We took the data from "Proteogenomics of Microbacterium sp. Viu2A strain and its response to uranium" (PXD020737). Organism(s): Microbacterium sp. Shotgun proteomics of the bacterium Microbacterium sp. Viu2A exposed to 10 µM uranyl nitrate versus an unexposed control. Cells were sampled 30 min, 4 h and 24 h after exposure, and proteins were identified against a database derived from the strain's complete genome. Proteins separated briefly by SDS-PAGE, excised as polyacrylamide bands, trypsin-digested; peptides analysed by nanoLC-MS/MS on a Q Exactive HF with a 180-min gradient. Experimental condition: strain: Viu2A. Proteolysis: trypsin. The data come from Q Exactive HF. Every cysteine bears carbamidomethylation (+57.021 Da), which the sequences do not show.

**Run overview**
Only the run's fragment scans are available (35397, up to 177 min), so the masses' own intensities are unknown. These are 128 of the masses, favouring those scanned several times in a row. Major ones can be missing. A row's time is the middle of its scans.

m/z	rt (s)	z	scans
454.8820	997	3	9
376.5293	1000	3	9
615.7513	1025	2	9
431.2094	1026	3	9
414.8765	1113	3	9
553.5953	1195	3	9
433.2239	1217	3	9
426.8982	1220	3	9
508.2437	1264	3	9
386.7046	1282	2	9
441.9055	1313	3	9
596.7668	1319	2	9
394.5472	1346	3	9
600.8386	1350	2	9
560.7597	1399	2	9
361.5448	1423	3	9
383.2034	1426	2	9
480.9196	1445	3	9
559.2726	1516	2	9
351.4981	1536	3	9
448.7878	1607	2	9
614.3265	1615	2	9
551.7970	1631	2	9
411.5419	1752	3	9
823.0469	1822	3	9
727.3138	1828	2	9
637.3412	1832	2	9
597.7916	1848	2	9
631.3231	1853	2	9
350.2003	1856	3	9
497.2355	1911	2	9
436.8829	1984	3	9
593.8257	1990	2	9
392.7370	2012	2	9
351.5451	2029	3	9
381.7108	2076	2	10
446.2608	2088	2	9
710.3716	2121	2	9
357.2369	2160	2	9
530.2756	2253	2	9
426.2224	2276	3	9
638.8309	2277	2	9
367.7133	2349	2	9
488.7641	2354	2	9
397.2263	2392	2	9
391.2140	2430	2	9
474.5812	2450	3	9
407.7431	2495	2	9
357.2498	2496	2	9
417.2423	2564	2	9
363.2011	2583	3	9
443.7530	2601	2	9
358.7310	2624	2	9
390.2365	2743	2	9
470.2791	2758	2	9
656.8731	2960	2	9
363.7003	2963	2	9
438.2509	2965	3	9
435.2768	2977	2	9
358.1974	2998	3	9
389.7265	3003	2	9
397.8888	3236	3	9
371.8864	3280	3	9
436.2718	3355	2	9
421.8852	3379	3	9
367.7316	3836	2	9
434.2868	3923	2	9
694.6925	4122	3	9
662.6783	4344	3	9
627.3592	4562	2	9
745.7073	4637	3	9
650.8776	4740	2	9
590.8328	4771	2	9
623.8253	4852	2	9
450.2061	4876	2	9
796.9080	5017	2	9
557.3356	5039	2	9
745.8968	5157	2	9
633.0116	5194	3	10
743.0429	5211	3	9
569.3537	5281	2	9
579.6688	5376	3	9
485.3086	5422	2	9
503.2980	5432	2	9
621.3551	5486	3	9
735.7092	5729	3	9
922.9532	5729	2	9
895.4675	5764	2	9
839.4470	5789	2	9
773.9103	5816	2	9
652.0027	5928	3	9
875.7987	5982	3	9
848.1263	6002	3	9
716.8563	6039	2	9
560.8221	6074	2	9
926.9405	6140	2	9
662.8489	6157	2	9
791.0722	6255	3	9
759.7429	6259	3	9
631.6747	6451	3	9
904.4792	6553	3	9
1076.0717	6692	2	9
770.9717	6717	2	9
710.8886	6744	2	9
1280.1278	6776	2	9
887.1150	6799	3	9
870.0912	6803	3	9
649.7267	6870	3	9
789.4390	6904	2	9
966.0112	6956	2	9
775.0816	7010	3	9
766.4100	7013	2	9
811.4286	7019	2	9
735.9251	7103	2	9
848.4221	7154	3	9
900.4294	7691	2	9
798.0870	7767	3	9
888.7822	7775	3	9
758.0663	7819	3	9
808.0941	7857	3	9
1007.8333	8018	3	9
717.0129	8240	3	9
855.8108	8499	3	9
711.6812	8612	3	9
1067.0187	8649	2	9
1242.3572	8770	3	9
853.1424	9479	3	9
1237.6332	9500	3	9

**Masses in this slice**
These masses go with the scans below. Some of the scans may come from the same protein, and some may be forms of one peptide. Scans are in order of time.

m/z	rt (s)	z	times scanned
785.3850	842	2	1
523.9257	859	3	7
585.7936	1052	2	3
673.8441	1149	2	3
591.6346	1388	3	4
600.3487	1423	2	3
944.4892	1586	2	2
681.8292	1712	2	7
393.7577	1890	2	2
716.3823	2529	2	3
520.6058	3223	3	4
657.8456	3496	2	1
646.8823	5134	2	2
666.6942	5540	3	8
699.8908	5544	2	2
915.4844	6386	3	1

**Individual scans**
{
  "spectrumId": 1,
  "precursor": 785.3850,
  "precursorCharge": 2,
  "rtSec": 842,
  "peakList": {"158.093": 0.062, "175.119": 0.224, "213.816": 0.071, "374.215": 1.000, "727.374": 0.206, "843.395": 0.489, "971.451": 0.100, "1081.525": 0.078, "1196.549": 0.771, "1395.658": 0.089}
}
Proposed sequence: IAEREQPQEDAAGR 0.90
Fragment annotation:
| m/z | ion |
|---|---|
| 175.119 | y1 |
| 374.215 | y4 |
| 843.395 | y8 |
| 971.451 | y9 |
| 727.374 | b6 |
| 1081.525 | b9 |
| 1196.549 | b10 |
| 1395.658 | b13 |
| 158.093 | y1-NH3 |

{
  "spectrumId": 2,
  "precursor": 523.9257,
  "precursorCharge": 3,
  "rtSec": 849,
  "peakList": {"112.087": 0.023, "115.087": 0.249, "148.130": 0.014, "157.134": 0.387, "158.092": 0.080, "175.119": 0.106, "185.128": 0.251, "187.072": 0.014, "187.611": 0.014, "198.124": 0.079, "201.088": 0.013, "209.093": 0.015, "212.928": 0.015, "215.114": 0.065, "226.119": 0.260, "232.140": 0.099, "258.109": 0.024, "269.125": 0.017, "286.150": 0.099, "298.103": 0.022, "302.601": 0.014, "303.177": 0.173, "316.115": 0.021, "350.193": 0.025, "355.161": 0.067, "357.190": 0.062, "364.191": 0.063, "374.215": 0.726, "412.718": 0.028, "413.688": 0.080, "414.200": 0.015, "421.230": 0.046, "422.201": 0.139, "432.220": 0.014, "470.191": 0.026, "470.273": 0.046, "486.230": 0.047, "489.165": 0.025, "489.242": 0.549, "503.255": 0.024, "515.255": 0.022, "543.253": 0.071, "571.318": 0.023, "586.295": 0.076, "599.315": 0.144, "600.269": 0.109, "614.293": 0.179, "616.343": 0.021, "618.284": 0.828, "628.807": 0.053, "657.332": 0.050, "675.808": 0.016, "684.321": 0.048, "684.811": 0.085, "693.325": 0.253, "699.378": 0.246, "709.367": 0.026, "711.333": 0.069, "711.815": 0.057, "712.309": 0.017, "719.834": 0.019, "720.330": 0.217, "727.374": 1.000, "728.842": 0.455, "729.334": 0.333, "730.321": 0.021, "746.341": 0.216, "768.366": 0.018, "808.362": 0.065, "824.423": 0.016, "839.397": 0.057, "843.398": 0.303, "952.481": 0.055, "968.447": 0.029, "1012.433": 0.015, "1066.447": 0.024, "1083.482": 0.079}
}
The same neutral mass as scan 1, at another charge and at about the same time. The peaks in common include that scan's b6, y1, y4 and y8.
Proposed sequence: IAEREQPQEDAAGR 0.99
Fragment annotation:
| m/z | ion |
|---|---|
| 175.119 | y1 |
| 232.140 | y2 |
| 303.177 | y3 |
| 374.215 | y4 |
| 187.611 | y4++ |
| 489.242 | y5 |
| 618.284 | y6 |
| 746.341 | y7 |
| 843.398 | y8 |
| 422.201 | y8++ |
| 486.230 | y9++ |
| 628.807 | y11++ |
| 693.325 | y12++ |
| 728.842 | y13++ |
| 185.128 | b2 |
| 470.273 | b4 |
| 599.315 | b5 |
| 727.374 | b6 |
| 364.191 | b6++ |
| 824.423 | b7 |
| 412.718 | b7++ |
| 952.481 | b8 |
| 158.092 | y1-NH3 |
| 215.114 | y2-NH3 |
| 286.150 | y3-NH3 |
| 357.190 | y4-NH3 |
| 600.269 | y6-H2O |
| 413.688 | y8-NH3++ |
| 684.321 | y12-H2O++ |
| 684.811 | y12-NH3++ |
| 719.834 | y13-H2O++ |
| 720.330 | y13-NH3++ |
| 709.367 | b6-H2O |
| 157.134 | a2 |
| 571.318 | a5 |
| 699.378 | a6 |
| 187.072 | int DA |
| 198.124 | int QP-CO |
| 201.088 | int AE |
| 226.119 | int QP |
| 258.109 | int EQ |
| 298.103 | int EDA-H2O |
| 316.115 | int EDA |
| 355.161 | int EQP |
| 470.191 | int PQED |
| 543.253 | int EREQ |
| 112.087 | immonium R-NH3 |

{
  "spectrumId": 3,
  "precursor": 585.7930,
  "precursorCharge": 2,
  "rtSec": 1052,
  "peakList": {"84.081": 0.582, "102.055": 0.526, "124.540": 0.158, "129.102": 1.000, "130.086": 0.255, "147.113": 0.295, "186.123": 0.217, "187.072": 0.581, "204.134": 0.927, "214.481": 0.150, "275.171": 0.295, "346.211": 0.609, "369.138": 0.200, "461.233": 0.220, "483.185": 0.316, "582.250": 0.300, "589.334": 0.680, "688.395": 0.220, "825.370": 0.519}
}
Proposed sequence: (-17.03)-QAGENVKDAAGK 0.99
Fragment annotation:
| m/z | ion |
|---|---|
| 147.113 | y1 |
| 204.134 | y2 |
| 275.171 | y3 |
| 346.211 | y4 |
| 461.233 | y5 |
| 589.334 | y6 |
| 688.395 | y7 |
| 369.138 | b4 |
| 483.185 | b5 |
| 582.250 | b6 |
| 825.370 | b8 |
| 129.102 | y1-H2O |
| 130.086 | y1-NH3 |
| 186.123 | y2-H2O |
| 187.072 | int GE |
| 84.081 | immonium K-NH3 |
| 102.055 | immonium E |

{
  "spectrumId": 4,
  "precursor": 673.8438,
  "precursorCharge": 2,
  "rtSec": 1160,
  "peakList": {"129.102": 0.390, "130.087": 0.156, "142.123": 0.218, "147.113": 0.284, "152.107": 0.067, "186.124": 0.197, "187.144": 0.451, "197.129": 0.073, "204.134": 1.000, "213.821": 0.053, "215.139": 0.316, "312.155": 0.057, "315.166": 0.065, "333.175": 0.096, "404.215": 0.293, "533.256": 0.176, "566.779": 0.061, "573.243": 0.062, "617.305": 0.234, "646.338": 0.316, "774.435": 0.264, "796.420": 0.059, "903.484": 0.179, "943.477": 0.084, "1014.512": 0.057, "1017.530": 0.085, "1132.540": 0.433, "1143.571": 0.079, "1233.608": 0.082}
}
Proposed sequence: LTDNEKLEAEGK 0.99
Fragment annotation:
| m/z | ion |
|---|---|
| 147.113 | y1 |
| 204.134 | y2 |
| 333.175 | y3 |
| 404.215 | y4 |
| 533.256 | y5 |
| 646.338 | y6 |
| 774.435 | y7 |
| 903.484 | y8 |
| 1017.530 | y9 |
| 1132.540 | y10 |
| 566.779 | y10++ |
| 1233.608 | y11 |
| 617.305 | y11++ |
| 215.139 | b2 |
| 573.243 | b5 |
| 943.477 | b8 |
| 1014.512 | b9 |
| 1143.571 | b10 |
| 129.102 | y1-H2O |
| 130.087 | y1-NH3 |
| 186.124 | y2-H2O |
| 315.166 | y3-H2O |
| 197.129 | b2-H2O |
| 312.155 | b3-H2O |
| 796.420 | b7-H2O |
| 187.144 | a2 |

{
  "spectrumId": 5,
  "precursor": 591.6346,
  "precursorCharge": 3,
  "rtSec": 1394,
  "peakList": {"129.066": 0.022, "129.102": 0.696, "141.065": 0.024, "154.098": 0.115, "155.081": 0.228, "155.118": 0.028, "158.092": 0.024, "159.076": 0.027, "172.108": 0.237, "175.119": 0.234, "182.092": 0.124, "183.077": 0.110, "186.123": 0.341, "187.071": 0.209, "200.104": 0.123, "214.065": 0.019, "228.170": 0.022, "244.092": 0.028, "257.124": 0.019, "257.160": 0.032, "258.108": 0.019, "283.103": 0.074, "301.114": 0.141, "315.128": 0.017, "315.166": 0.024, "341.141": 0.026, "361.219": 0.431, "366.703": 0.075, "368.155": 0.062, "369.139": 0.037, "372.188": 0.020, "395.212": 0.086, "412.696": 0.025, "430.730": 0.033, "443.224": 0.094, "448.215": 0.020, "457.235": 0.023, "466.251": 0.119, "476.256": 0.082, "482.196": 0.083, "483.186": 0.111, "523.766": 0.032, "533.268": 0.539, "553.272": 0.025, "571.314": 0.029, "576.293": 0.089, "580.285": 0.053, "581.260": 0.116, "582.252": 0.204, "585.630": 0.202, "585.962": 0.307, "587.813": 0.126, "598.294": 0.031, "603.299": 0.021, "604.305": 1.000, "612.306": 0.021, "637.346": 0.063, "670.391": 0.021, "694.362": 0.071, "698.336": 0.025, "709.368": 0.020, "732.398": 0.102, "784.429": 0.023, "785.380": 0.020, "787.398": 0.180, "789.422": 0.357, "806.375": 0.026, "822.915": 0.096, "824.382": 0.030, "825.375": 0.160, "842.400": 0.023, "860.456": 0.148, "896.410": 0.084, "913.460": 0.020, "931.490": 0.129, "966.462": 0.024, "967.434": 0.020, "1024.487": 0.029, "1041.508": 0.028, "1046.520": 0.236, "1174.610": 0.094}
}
Proposed sequence: QAGENVKDAAGKAGDSVR 0.99
Fragment annotation:
| m/z | ion |
|---|---|
| 175.119 | y1 |
| 361.219 | y3 |
| 533.268 | y5 |
| 604.305 | y6 |
| 732.398 | y7 |
| 366.703 | y7++ |
| 789.422 | y8 |
| 395.212 | y8++ |
| 860.456 | y9 |
| 430.730 | y9++ |
| 931.490 | y10 |
| 466.251 | y10++ |
| 1046.520 | y11 |
| 523.766 | y11++ |
| 1174.610 | y12 |
| 587.813 | y12++ |
| 637.346 | y13++ |
| 694.362 | y14++ |
| 787.398 | y16++ |
| 822.915 | y17++ |
| 200.104 | b2 |
| 257.124 | b3 |
| 842.400 | b8 |
| 158.092 | y1-NH3 |
| 257.160 | y2-NH3 |
| 182.092 | b2-H2O |
| 183.077 | b2-NH3 |
| 368.155 | b4-H2O |
| 369.139 | b4-NH3 |
| 482.196 | b5-H2O |
| 483.186 | b5-NH3 |
| 581.260 | b6-H2O |
| 582.252 | b6-NH3 |
| 709.368 | b7-H2O |
| 824.382 | b8-H2O |
| 825.375 | b8-NH3 |
| 412.696 | b8-H2O++ |
| 896.410 | b9-NH3 |
| 448.215 | b9-H2O++ |
| 966.462 | b10-H2O |
| 576.293 | b12-H2O++ |
| 612.306 | b13-NH3++ |
| 698.336 | b15-NH3++ |
| 172.108 | a2 |
| 585.630 | prec-H2O+++ |
| 585.962 | prec-NH3+++ |
| 129.066 | int AG |
| 159.076 | int GE-CO |
| 186.123 | int GK |
| 187.071 | int GE |
| 228.170 | int VK |
| 244.092 | int EN |
| 258.108 | int AGE |
| 283.103 | int GEN-H2O |
| 301.114 | int GEN |
| 315.128 | int DAAG |
| 315.166 | int KDA |
| 372.188 | int KAGD |

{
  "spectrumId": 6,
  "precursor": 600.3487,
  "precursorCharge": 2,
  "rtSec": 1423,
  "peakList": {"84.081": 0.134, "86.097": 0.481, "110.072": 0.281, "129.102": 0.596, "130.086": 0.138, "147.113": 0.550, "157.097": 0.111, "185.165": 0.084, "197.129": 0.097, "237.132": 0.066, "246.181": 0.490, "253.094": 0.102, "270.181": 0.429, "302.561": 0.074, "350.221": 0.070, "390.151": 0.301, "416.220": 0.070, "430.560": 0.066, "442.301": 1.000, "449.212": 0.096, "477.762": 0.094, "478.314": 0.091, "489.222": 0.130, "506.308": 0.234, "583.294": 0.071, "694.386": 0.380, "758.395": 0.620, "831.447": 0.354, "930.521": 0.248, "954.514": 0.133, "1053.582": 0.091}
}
Proposed sequence: GVIVHHDPVVK 0.99
Fragment annotation:
| m/z | ion |
|---|---|
| 147.113 | y1 |
| 246.181 | y2 |
| 442.301 | y4 |
| 694.386 | y6 |
| 831.447 | y7 |
| 930.521 | y8 |
| 157.097 | b2 |
| 270.181 | b3 |
| 506.308 | b5 |
| 758.395 | b7 |
| 954.514 | b9 |
| 477.762 | b9++ |
| 1053.582 | b10 |
| 130.086 | y1-NH3 |
| 129.102 | a2 |
| 478.314 | a5 |
| 197.129 | int PV |
| 253.094 | int HD |
| 350.221 | int IVH |
| 390.151 | int HHD |
| 449.212 | int HDPV |
| 489.222 | int VHHD |
| 84.081 | immonium K-NH3 |
| 86.097 | immonium L/I |
| 110.072 | immonium H |

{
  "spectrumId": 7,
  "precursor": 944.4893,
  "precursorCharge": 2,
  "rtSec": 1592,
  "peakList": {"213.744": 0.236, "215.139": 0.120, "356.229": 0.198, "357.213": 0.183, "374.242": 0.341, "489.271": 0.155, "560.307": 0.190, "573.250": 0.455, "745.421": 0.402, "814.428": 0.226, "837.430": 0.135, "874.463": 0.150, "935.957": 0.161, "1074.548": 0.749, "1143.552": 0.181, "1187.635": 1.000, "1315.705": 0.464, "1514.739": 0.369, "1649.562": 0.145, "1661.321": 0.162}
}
Against scan 4, the neutral mass is about 541.29 Da heavier. Shared peaks include scan 4's b2, b5 and b10. Shifted by that mass: that scan's y2 to 745.421 (y7 here), y3 to 874.463 (y8 here), y5 to 1074.548 (y10 here), y6 to 1187.635 (y11 here), y7 to 1315.705 (y12 here).
Proposed sequence: LTDNEKLEAEGKADQVK 0.99
Fragment annotation:
| m/z | ion |
|---|---|
| 374.242 | y3 |
| 489.271 | y4 |
| 560.307 | y5 |
| 745.421 | y7 |
| 874.463 | y8 |
| 1074.548 | y10 |
| 1187.635 | y11 |
| 1315.705 | y12 |
| 837.430 | y15++ |
| 215.139 | b2 |
| 573.250 | b5 |
| 814.428 | b7 |
| 1143.552 | b10 |
| 1514.739 | b14 |
| 356.229 | y3-H2O |
| 357.213 | y3-NH3 |
| 935.957 | prec-NH3++ |

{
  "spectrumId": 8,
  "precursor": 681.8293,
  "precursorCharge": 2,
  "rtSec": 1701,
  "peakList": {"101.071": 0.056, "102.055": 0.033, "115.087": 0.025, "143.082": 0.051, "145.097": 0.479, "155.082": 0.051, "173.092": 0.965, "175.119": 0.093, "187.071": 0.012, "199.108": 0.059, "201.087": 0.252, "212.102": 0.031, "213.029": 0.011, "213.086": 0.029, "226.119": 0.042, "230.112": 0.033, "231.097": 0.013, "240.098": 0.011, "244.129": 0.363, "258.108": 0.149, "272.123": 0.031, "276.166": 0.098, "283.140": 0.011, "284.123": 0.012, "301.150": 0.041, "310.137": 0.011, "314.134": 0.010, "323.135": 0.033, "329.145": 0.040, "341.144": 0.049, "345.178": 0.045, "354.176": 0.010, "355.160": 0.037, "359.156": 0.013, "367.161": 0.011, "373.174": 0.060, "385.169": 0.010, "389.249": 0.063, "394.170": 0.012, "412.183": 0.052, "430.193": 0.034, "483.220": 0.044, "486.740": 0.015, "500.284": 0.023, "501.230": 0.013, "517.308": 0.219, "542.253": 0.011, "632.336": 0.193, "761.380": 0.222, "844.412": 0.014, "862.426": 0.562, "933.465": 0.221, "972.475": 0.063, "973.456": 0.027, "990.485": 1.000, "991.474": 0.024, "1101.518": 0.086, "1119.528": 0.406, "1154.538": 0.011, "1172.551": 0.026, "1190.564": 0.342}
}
Proposed sequence: TAAEGATEDQLTR 0.99
Fragment annotation:
| m/z | ion |
|---|---|
| 175.119 | y1 |
| 276.166 | y2 |
| 389.249 | y3 |
| 517.308 | y4 |
| 632.336 | y5 |
| 761.380 | y6 |
| 862.426 | y7 |
| 933.465 | y8 |
| 990.485 | y9 |
| 1119.528 | y10 |
| 1190.564 | y11 |
| 173.092 | b2 |
| 244.129 | b3 |
| 373.174 | b4 |
| 430.193 | b5 |
| 501.230 | b6 |
| 500.284 | y4-NH3 |
| 844.412 | y7-H2O |
| 972.475 | y9-H2O |
| 973.456 | y9-NH3 |
| 486.740 | y9-H2O++ |
| 1101.518 | y10-H2O |
| 1172.551 | y11-H2O |
| 155.082 | b2-H2O |
| 226.119 | b3-H2O |
| 355.160 | b4-H2O |
| 412.183 | b5-H2O |
| 483.220 | b6-H2O |
| 145.097 | a2 |
| 345.178 | a4 |
| 115.087 | int AA-CO |
| 143.082 | int AA |
| 187.071 | int EG |
| 201.087 | int AE |
| 212.102 | int GAT-H2O |
| 213.086 | int TE-H2O |
| 230.112 | int GAT |
| 231.097 | int TE |
| 240.098 | int AEG-H2O |
| 258.108 | int AEG |
| 272.123 | int AAE |
| 329.145 | int AAEG |
| 359.156 | int EGAT |
| 101.071 | immonium Q |
| 102.055 | immonium E |

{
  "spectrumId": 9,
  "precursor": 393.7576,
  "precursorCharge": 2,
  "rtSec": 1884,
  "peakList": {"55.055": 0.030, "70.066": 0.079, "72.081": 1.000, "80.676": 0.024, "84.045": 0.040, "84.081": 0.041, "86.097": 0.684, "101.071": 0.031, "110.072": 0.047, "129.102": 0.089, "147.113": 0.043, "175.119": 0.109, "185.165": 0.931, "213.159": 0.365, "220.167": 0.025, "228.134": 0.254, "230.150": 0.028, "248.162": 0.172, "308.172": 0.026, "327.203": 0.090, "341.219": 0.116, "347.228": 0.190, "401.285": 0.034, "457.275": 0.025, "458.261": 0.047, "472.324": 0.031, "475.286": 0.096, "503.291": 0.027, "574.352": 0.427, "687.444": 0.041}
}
Proposed sequence: VLVQVTK 0.99
Fragment annotation:
| m/z | ion |
|---|---|
| 147.113 | y1 |
| 248.162 | y2 |
| 347.228 | y3 |
| 475.286 | y4 |
| 574.352 | y5 |
| 687.444 | y6 |
| 213.159 | b2 |
| 129.102 | y1-H2O |
| 230.150 | y2-H2O |
| 457.275 | y4-H2O |
| 458.261 | y4-NH3 |
| 185.165 | a2 |
| 228.134 | int VQ |
| 327.203 | int VQV |
| 341.219 | int LVQ |
| 72.081 | immonium V |
| 84.045 | immonium Q-NH3 |
| 84.081 | immonium K-NH3 |
| 86.097 | immonium L/I |
| 101.071 | immonium Q |

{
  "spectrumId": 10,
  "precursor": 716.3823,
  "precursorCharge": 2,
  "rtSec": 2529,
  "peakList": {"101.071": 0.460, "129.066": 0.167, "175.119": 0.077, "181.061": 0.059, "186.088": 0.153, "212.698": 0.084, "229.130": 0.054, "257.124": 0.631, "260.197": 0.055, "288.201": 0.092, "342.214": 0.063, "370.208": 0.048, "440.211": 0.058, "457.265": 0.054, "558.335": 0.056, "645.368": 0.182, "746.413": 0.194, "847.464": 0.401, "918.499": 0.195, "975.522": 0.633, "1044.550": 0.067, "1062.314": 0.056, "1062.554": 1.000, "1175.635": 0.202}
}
Proposed sequence: AGQLSGATTSGAAALR 0.99
Fragment annotation:
| m/z | ion |
|---|---|
| 175.119 | y1 |
| 288.201 | y2 |
| 558.335 | y6 |
| 645.368 | y7 |
| 746.413 | y8 |
| 847.464 | y9 |
| 918.499 | y10 |
| 975.522 | y11 |
| 1062.554 | y12 |
| 1175.635 | y13 |
| 129.066 | b2 |
| 257.124 | b3 |
| 370.208 | b4 |
| 342.214 | y3-NH3 |
| 1044.550 | y12-H2O |
| 440.211 | b5-NH3 |
| 101.071 | a2 |
| 229.130 | a3 |
| 186.088 | int GQ |

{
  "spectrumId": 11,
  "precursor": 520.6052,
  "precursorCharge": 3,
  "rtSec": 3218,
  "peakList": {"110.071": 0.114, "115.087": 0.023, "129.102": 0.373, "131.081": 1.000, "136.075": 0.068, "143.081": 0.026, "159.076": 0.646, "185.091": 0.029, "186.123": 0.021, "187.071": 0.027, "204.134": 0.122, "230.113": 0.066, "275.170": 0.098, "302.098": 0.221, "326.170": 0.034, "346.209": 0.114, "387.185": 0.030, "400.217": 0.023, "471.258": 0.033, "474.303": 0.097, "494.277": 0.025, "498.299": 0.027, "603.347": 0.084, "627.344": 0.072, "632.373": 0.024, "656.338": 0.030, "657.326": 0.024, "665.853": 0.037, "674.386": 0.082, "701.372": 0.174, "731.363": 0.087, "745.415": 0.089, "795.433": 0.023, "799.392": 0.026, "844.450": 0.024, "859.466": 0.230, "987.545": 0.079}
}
Proposed sequence: SAADDIKNAAEKAAGK 0.99
Fragment annotation:
| m/z | ion |
|---|---|
| 204.134 | y2 |
| 275.170 | y3 |
| 346.209 | y4 |
| 474.303 | y5 |
| 603.347 | y6 |
| 674.386 | y7 |
| 745.415 | y8 |
| 859.466 | y9 |
| 987.545 | y10 |
| 494.277 | y10++ |
| 665.853 | y13++ |
| 701.372 | y14++ |
| 159.076 | b2 |
| 230.113 | b3 |
| 129.102 | y1-H2O |
| 186.123 | y2-H2O |
| 657.326 | y13-NH3++ |
| 131.081 | a2 |
| 115.087 | int AA-CO |
| 143.081 | int AA |
| 187.071 | int AD |
| 302.098 | int ADD |
| 400.217 | int AAEK |
| 471.258 | int DIKN |

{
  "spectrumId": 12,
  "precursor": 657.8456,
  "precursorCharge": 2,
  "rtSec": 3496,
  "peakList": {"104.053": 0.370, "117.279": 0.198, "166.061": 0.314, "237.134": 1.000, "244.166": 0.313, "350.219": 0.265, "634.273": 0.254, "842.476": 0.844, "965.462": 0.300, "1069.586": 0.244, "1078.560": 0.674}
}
Proposed sequence: VHIFAIASDGER 0.90
Fragment annotation:
| m/z | ion |
|---|---|
| 634.273 | y6 |
| 965.462 | y9 |
| 1078.560 | y10 |
| 237.134 | b2 |
| 350.219 | b3 |

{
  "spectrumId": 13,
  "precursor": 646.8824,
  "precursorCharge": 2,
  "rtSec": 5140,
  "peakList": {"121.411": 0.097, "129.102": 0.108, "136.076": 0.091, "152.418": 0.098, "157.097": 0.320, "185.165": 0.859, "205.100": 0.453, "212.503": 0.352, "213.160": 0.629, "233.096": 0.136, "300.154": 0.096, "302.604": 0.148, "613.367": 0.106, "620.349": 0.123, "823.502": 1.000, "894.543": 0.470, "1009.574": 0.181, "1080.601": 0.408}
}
Proposed sequence: VLADAPLPELVR 0.90
Fragment annotation:
| m/z | ion |
|---|---|
| 613.367 | y5 |
| 823.502 | y7 |
| 894.543 | y8 |
| 1009.574 | y9 |
| 1080.601 | y10 |
| 213.160 | b2 |
| 185.165 | a2 |
| 300.154 | int LAD |

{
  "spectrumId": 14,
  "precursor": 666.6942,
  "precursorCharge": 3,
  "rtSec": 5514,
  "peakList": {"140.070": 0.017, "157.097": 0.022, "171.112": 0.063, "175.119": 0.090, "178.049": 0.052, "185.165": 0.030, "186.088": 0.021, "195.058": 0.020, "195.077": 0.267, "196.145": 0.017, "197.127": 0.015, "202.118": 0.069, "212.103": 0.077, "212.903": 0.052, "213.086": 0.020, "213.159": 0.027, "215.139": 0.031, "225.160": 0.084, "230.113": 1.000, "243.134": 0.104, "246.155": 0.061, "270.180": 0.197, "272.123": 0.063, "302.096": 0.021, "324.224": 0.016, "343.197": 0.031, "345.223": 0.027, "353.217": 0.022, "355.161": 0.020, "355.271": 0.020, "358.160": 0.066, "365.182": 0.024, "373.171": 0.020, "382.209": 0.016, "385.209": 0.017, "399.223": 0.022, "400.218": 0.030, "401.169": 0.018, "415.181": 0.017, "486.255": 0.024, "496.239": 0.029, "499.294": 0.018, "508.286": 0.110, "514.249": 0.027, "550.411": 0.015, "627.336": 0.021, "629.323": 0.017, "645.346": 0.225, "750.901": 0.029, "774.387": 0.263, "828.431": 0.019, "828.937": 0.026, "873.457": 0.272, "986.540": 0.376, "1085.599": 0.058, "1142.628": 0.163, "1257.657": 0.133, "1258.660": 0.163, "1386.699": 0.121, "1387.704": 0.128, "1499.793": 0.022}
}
Proposed sequence: TQIGVLEDGVLVEHYVAR 0.99
Fragment annotation:
| m/z | ion |
|---|---|
| 175.119 | y1 |
| 246.155 | y2 |
| 345.223 | y3 |
| 508.286 | y4 |
| 645.346 | y5 |
| 774.387 | y6 |
| 873.457 | y7 |
| 986.540 | y8 |
| 1085.599 | y9 |
| 1142.628 | y10 |
| 1257.657 | y11 |
| 1386.699 | y12 |
| 1499.793 | y13 |
| 828.431 | y15++ |
| 230.113 | b2 |
| 343.197 | b3 |
| 400.218 | b4 |
| 212.103 | b2-H2O |
| 213.086 | b2-NH3 |
| 382.209 | b4-H2O |
| 202.118 | a2 |
| 157.097 | int GV |
| 171.112 | int IG |
| 185.165 | int VL-CO |
| 213.159 | int VL |
| 215.139 | int LE-CO |
| 243.134 | int LE |
| 270.180 | int IGV |
| 272.123 | int DGV |
| 302.096 | int EDG |
| 358.160 | int LED |
| 385.209 | int DGVL |
| 399.223 | int GVLE |
| 401.169 | int EDGV |
| 415.181 | int LEDG |
| 828.937 | y15++ isotope |
| 1258.660 | y11 isotope |
| 1387.704 | y12 isotope |

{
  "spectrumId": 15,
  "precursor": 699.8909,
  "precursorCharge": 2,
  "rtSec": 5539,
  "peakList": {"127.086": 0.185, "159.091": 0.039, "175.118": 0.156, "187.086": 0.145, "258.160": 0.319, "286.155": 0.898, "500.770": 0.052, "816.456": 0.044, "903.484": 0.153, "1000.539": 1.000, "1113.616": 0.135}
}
Proposed sequence: VWLPSGGSLVIDR 0.90
Fragment annotation:
| m/z | ion |
|---|---|
| 175.118 | y1 |
| 816.456 | y8 |
| 903.484 | y9 |
| 1000.539 | y10 |
| 500.770 | y10++ |
| 1113.616 | y11 |
| 286.155 | b2 |
| 258.160 | a2 |
| 159.091 | immonium W |

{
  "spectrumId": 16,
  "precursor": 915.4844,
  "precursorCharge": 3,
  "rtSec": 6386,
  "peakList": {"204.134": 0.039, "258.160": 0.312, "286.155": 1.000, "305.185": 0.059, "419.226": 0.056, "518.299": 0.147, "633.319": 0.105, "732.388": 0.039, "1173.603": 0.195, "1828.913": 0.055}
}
Proposed sequence: VWLPSGGSLVIDRTEAMTVVDVNTGK 0.90
Fragment annotation:
| m/z | ion |
|---|---|
| 204.134 | y2 |
| 305.185 | y3 |
| 419.226 | y4 |
| 518.299 | y5 |
| 633.319 | y6 |
| 732.388 | y7 |
| 1173.603 | y23++ |
| 286.155 | b2 |
| 258.160 | a2 |

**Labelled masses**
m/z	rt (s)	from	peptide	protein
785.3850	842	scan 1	IAEREQPQEDAAGR	Ribonuclease E (A0AAD3X5V5)
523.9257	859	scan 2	IAEREQPQEDAAGR	Ribonuclease E (A0AAD3X5V5)
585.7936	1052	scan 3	(-17.03)-QAGENVKDAAGK	CsbD family protein (A0ACD4B4J5)
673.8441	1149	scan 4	LTDNEKLEAEGK	CsbD family protein (A0ACD4B4J5)
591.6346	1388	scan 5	QAGENVKDAAGKAGDSVR	CsbD family protein (A0ACD4B4J5)
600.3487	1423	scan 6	GVIVHHDPVVK	Ribonuclease E (A0AAD3X5V5)
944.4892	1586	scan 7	LTDNEKLEAEGKADQVK	CsbD family protein (A0ACD4B4J5)
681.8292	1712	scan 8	TAAEGATEDQLTR	Ribonuclease E (A0AAD3X5V5)
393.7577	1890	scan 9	VLVQVTK	Ribonuclease E (A0AAD3X5V5)
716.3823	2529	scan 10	AGQLSGATTSGAAALR	Tyrosine-protein phosphatase (A0AAJ5SJW3)
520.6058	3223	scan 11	SAADDIKNAAEKAAGK	CsbD family protein (A0ACD4B4J5)
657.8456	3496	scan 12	VHIFAIASDGER	a variant or close relative of ATP-binding protein (A0A4Y4B4Z1)
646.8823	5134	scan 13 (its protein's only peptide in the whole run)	VLADAPLPELVR	ABC transporter ATP-binding protein (A0ACD4B3V4) (rests on one peptide)
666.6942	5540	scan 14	TQIGVLEDGVLVEHYVAR	Ribonuclease E (A0AAD3X5V5)
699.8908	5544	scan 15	VWLPSGGSLVIDR	Ribonuclease E (A0AAD3X5V5)
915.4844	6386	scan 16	VWLPSGGSLVIDRTEAMTVVDVNTGK	Ribonuclease E (A0AAD3X5V5)

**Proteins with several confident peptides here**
- Scans 1, 2, 6, 8, 9, 14, 15 and 16: 7 peptides of Ribonuclease E (F6W70_09845, A0AAD3X5V5, Microbacterium maritypicum). These scans cover residues 199-212, 298-315, 381-387, 449-461, 561-586 and 690-700 of its 864 residues.
- Scans 3, 4, 5, 7 and 11: 5 peptides of CsbD family protein (NMQ05_15320, A0ACD4B4J5, Microbacterium maritypicum). These scans cover residues 2-17, 25-41 and 46-63 of its 68 residues.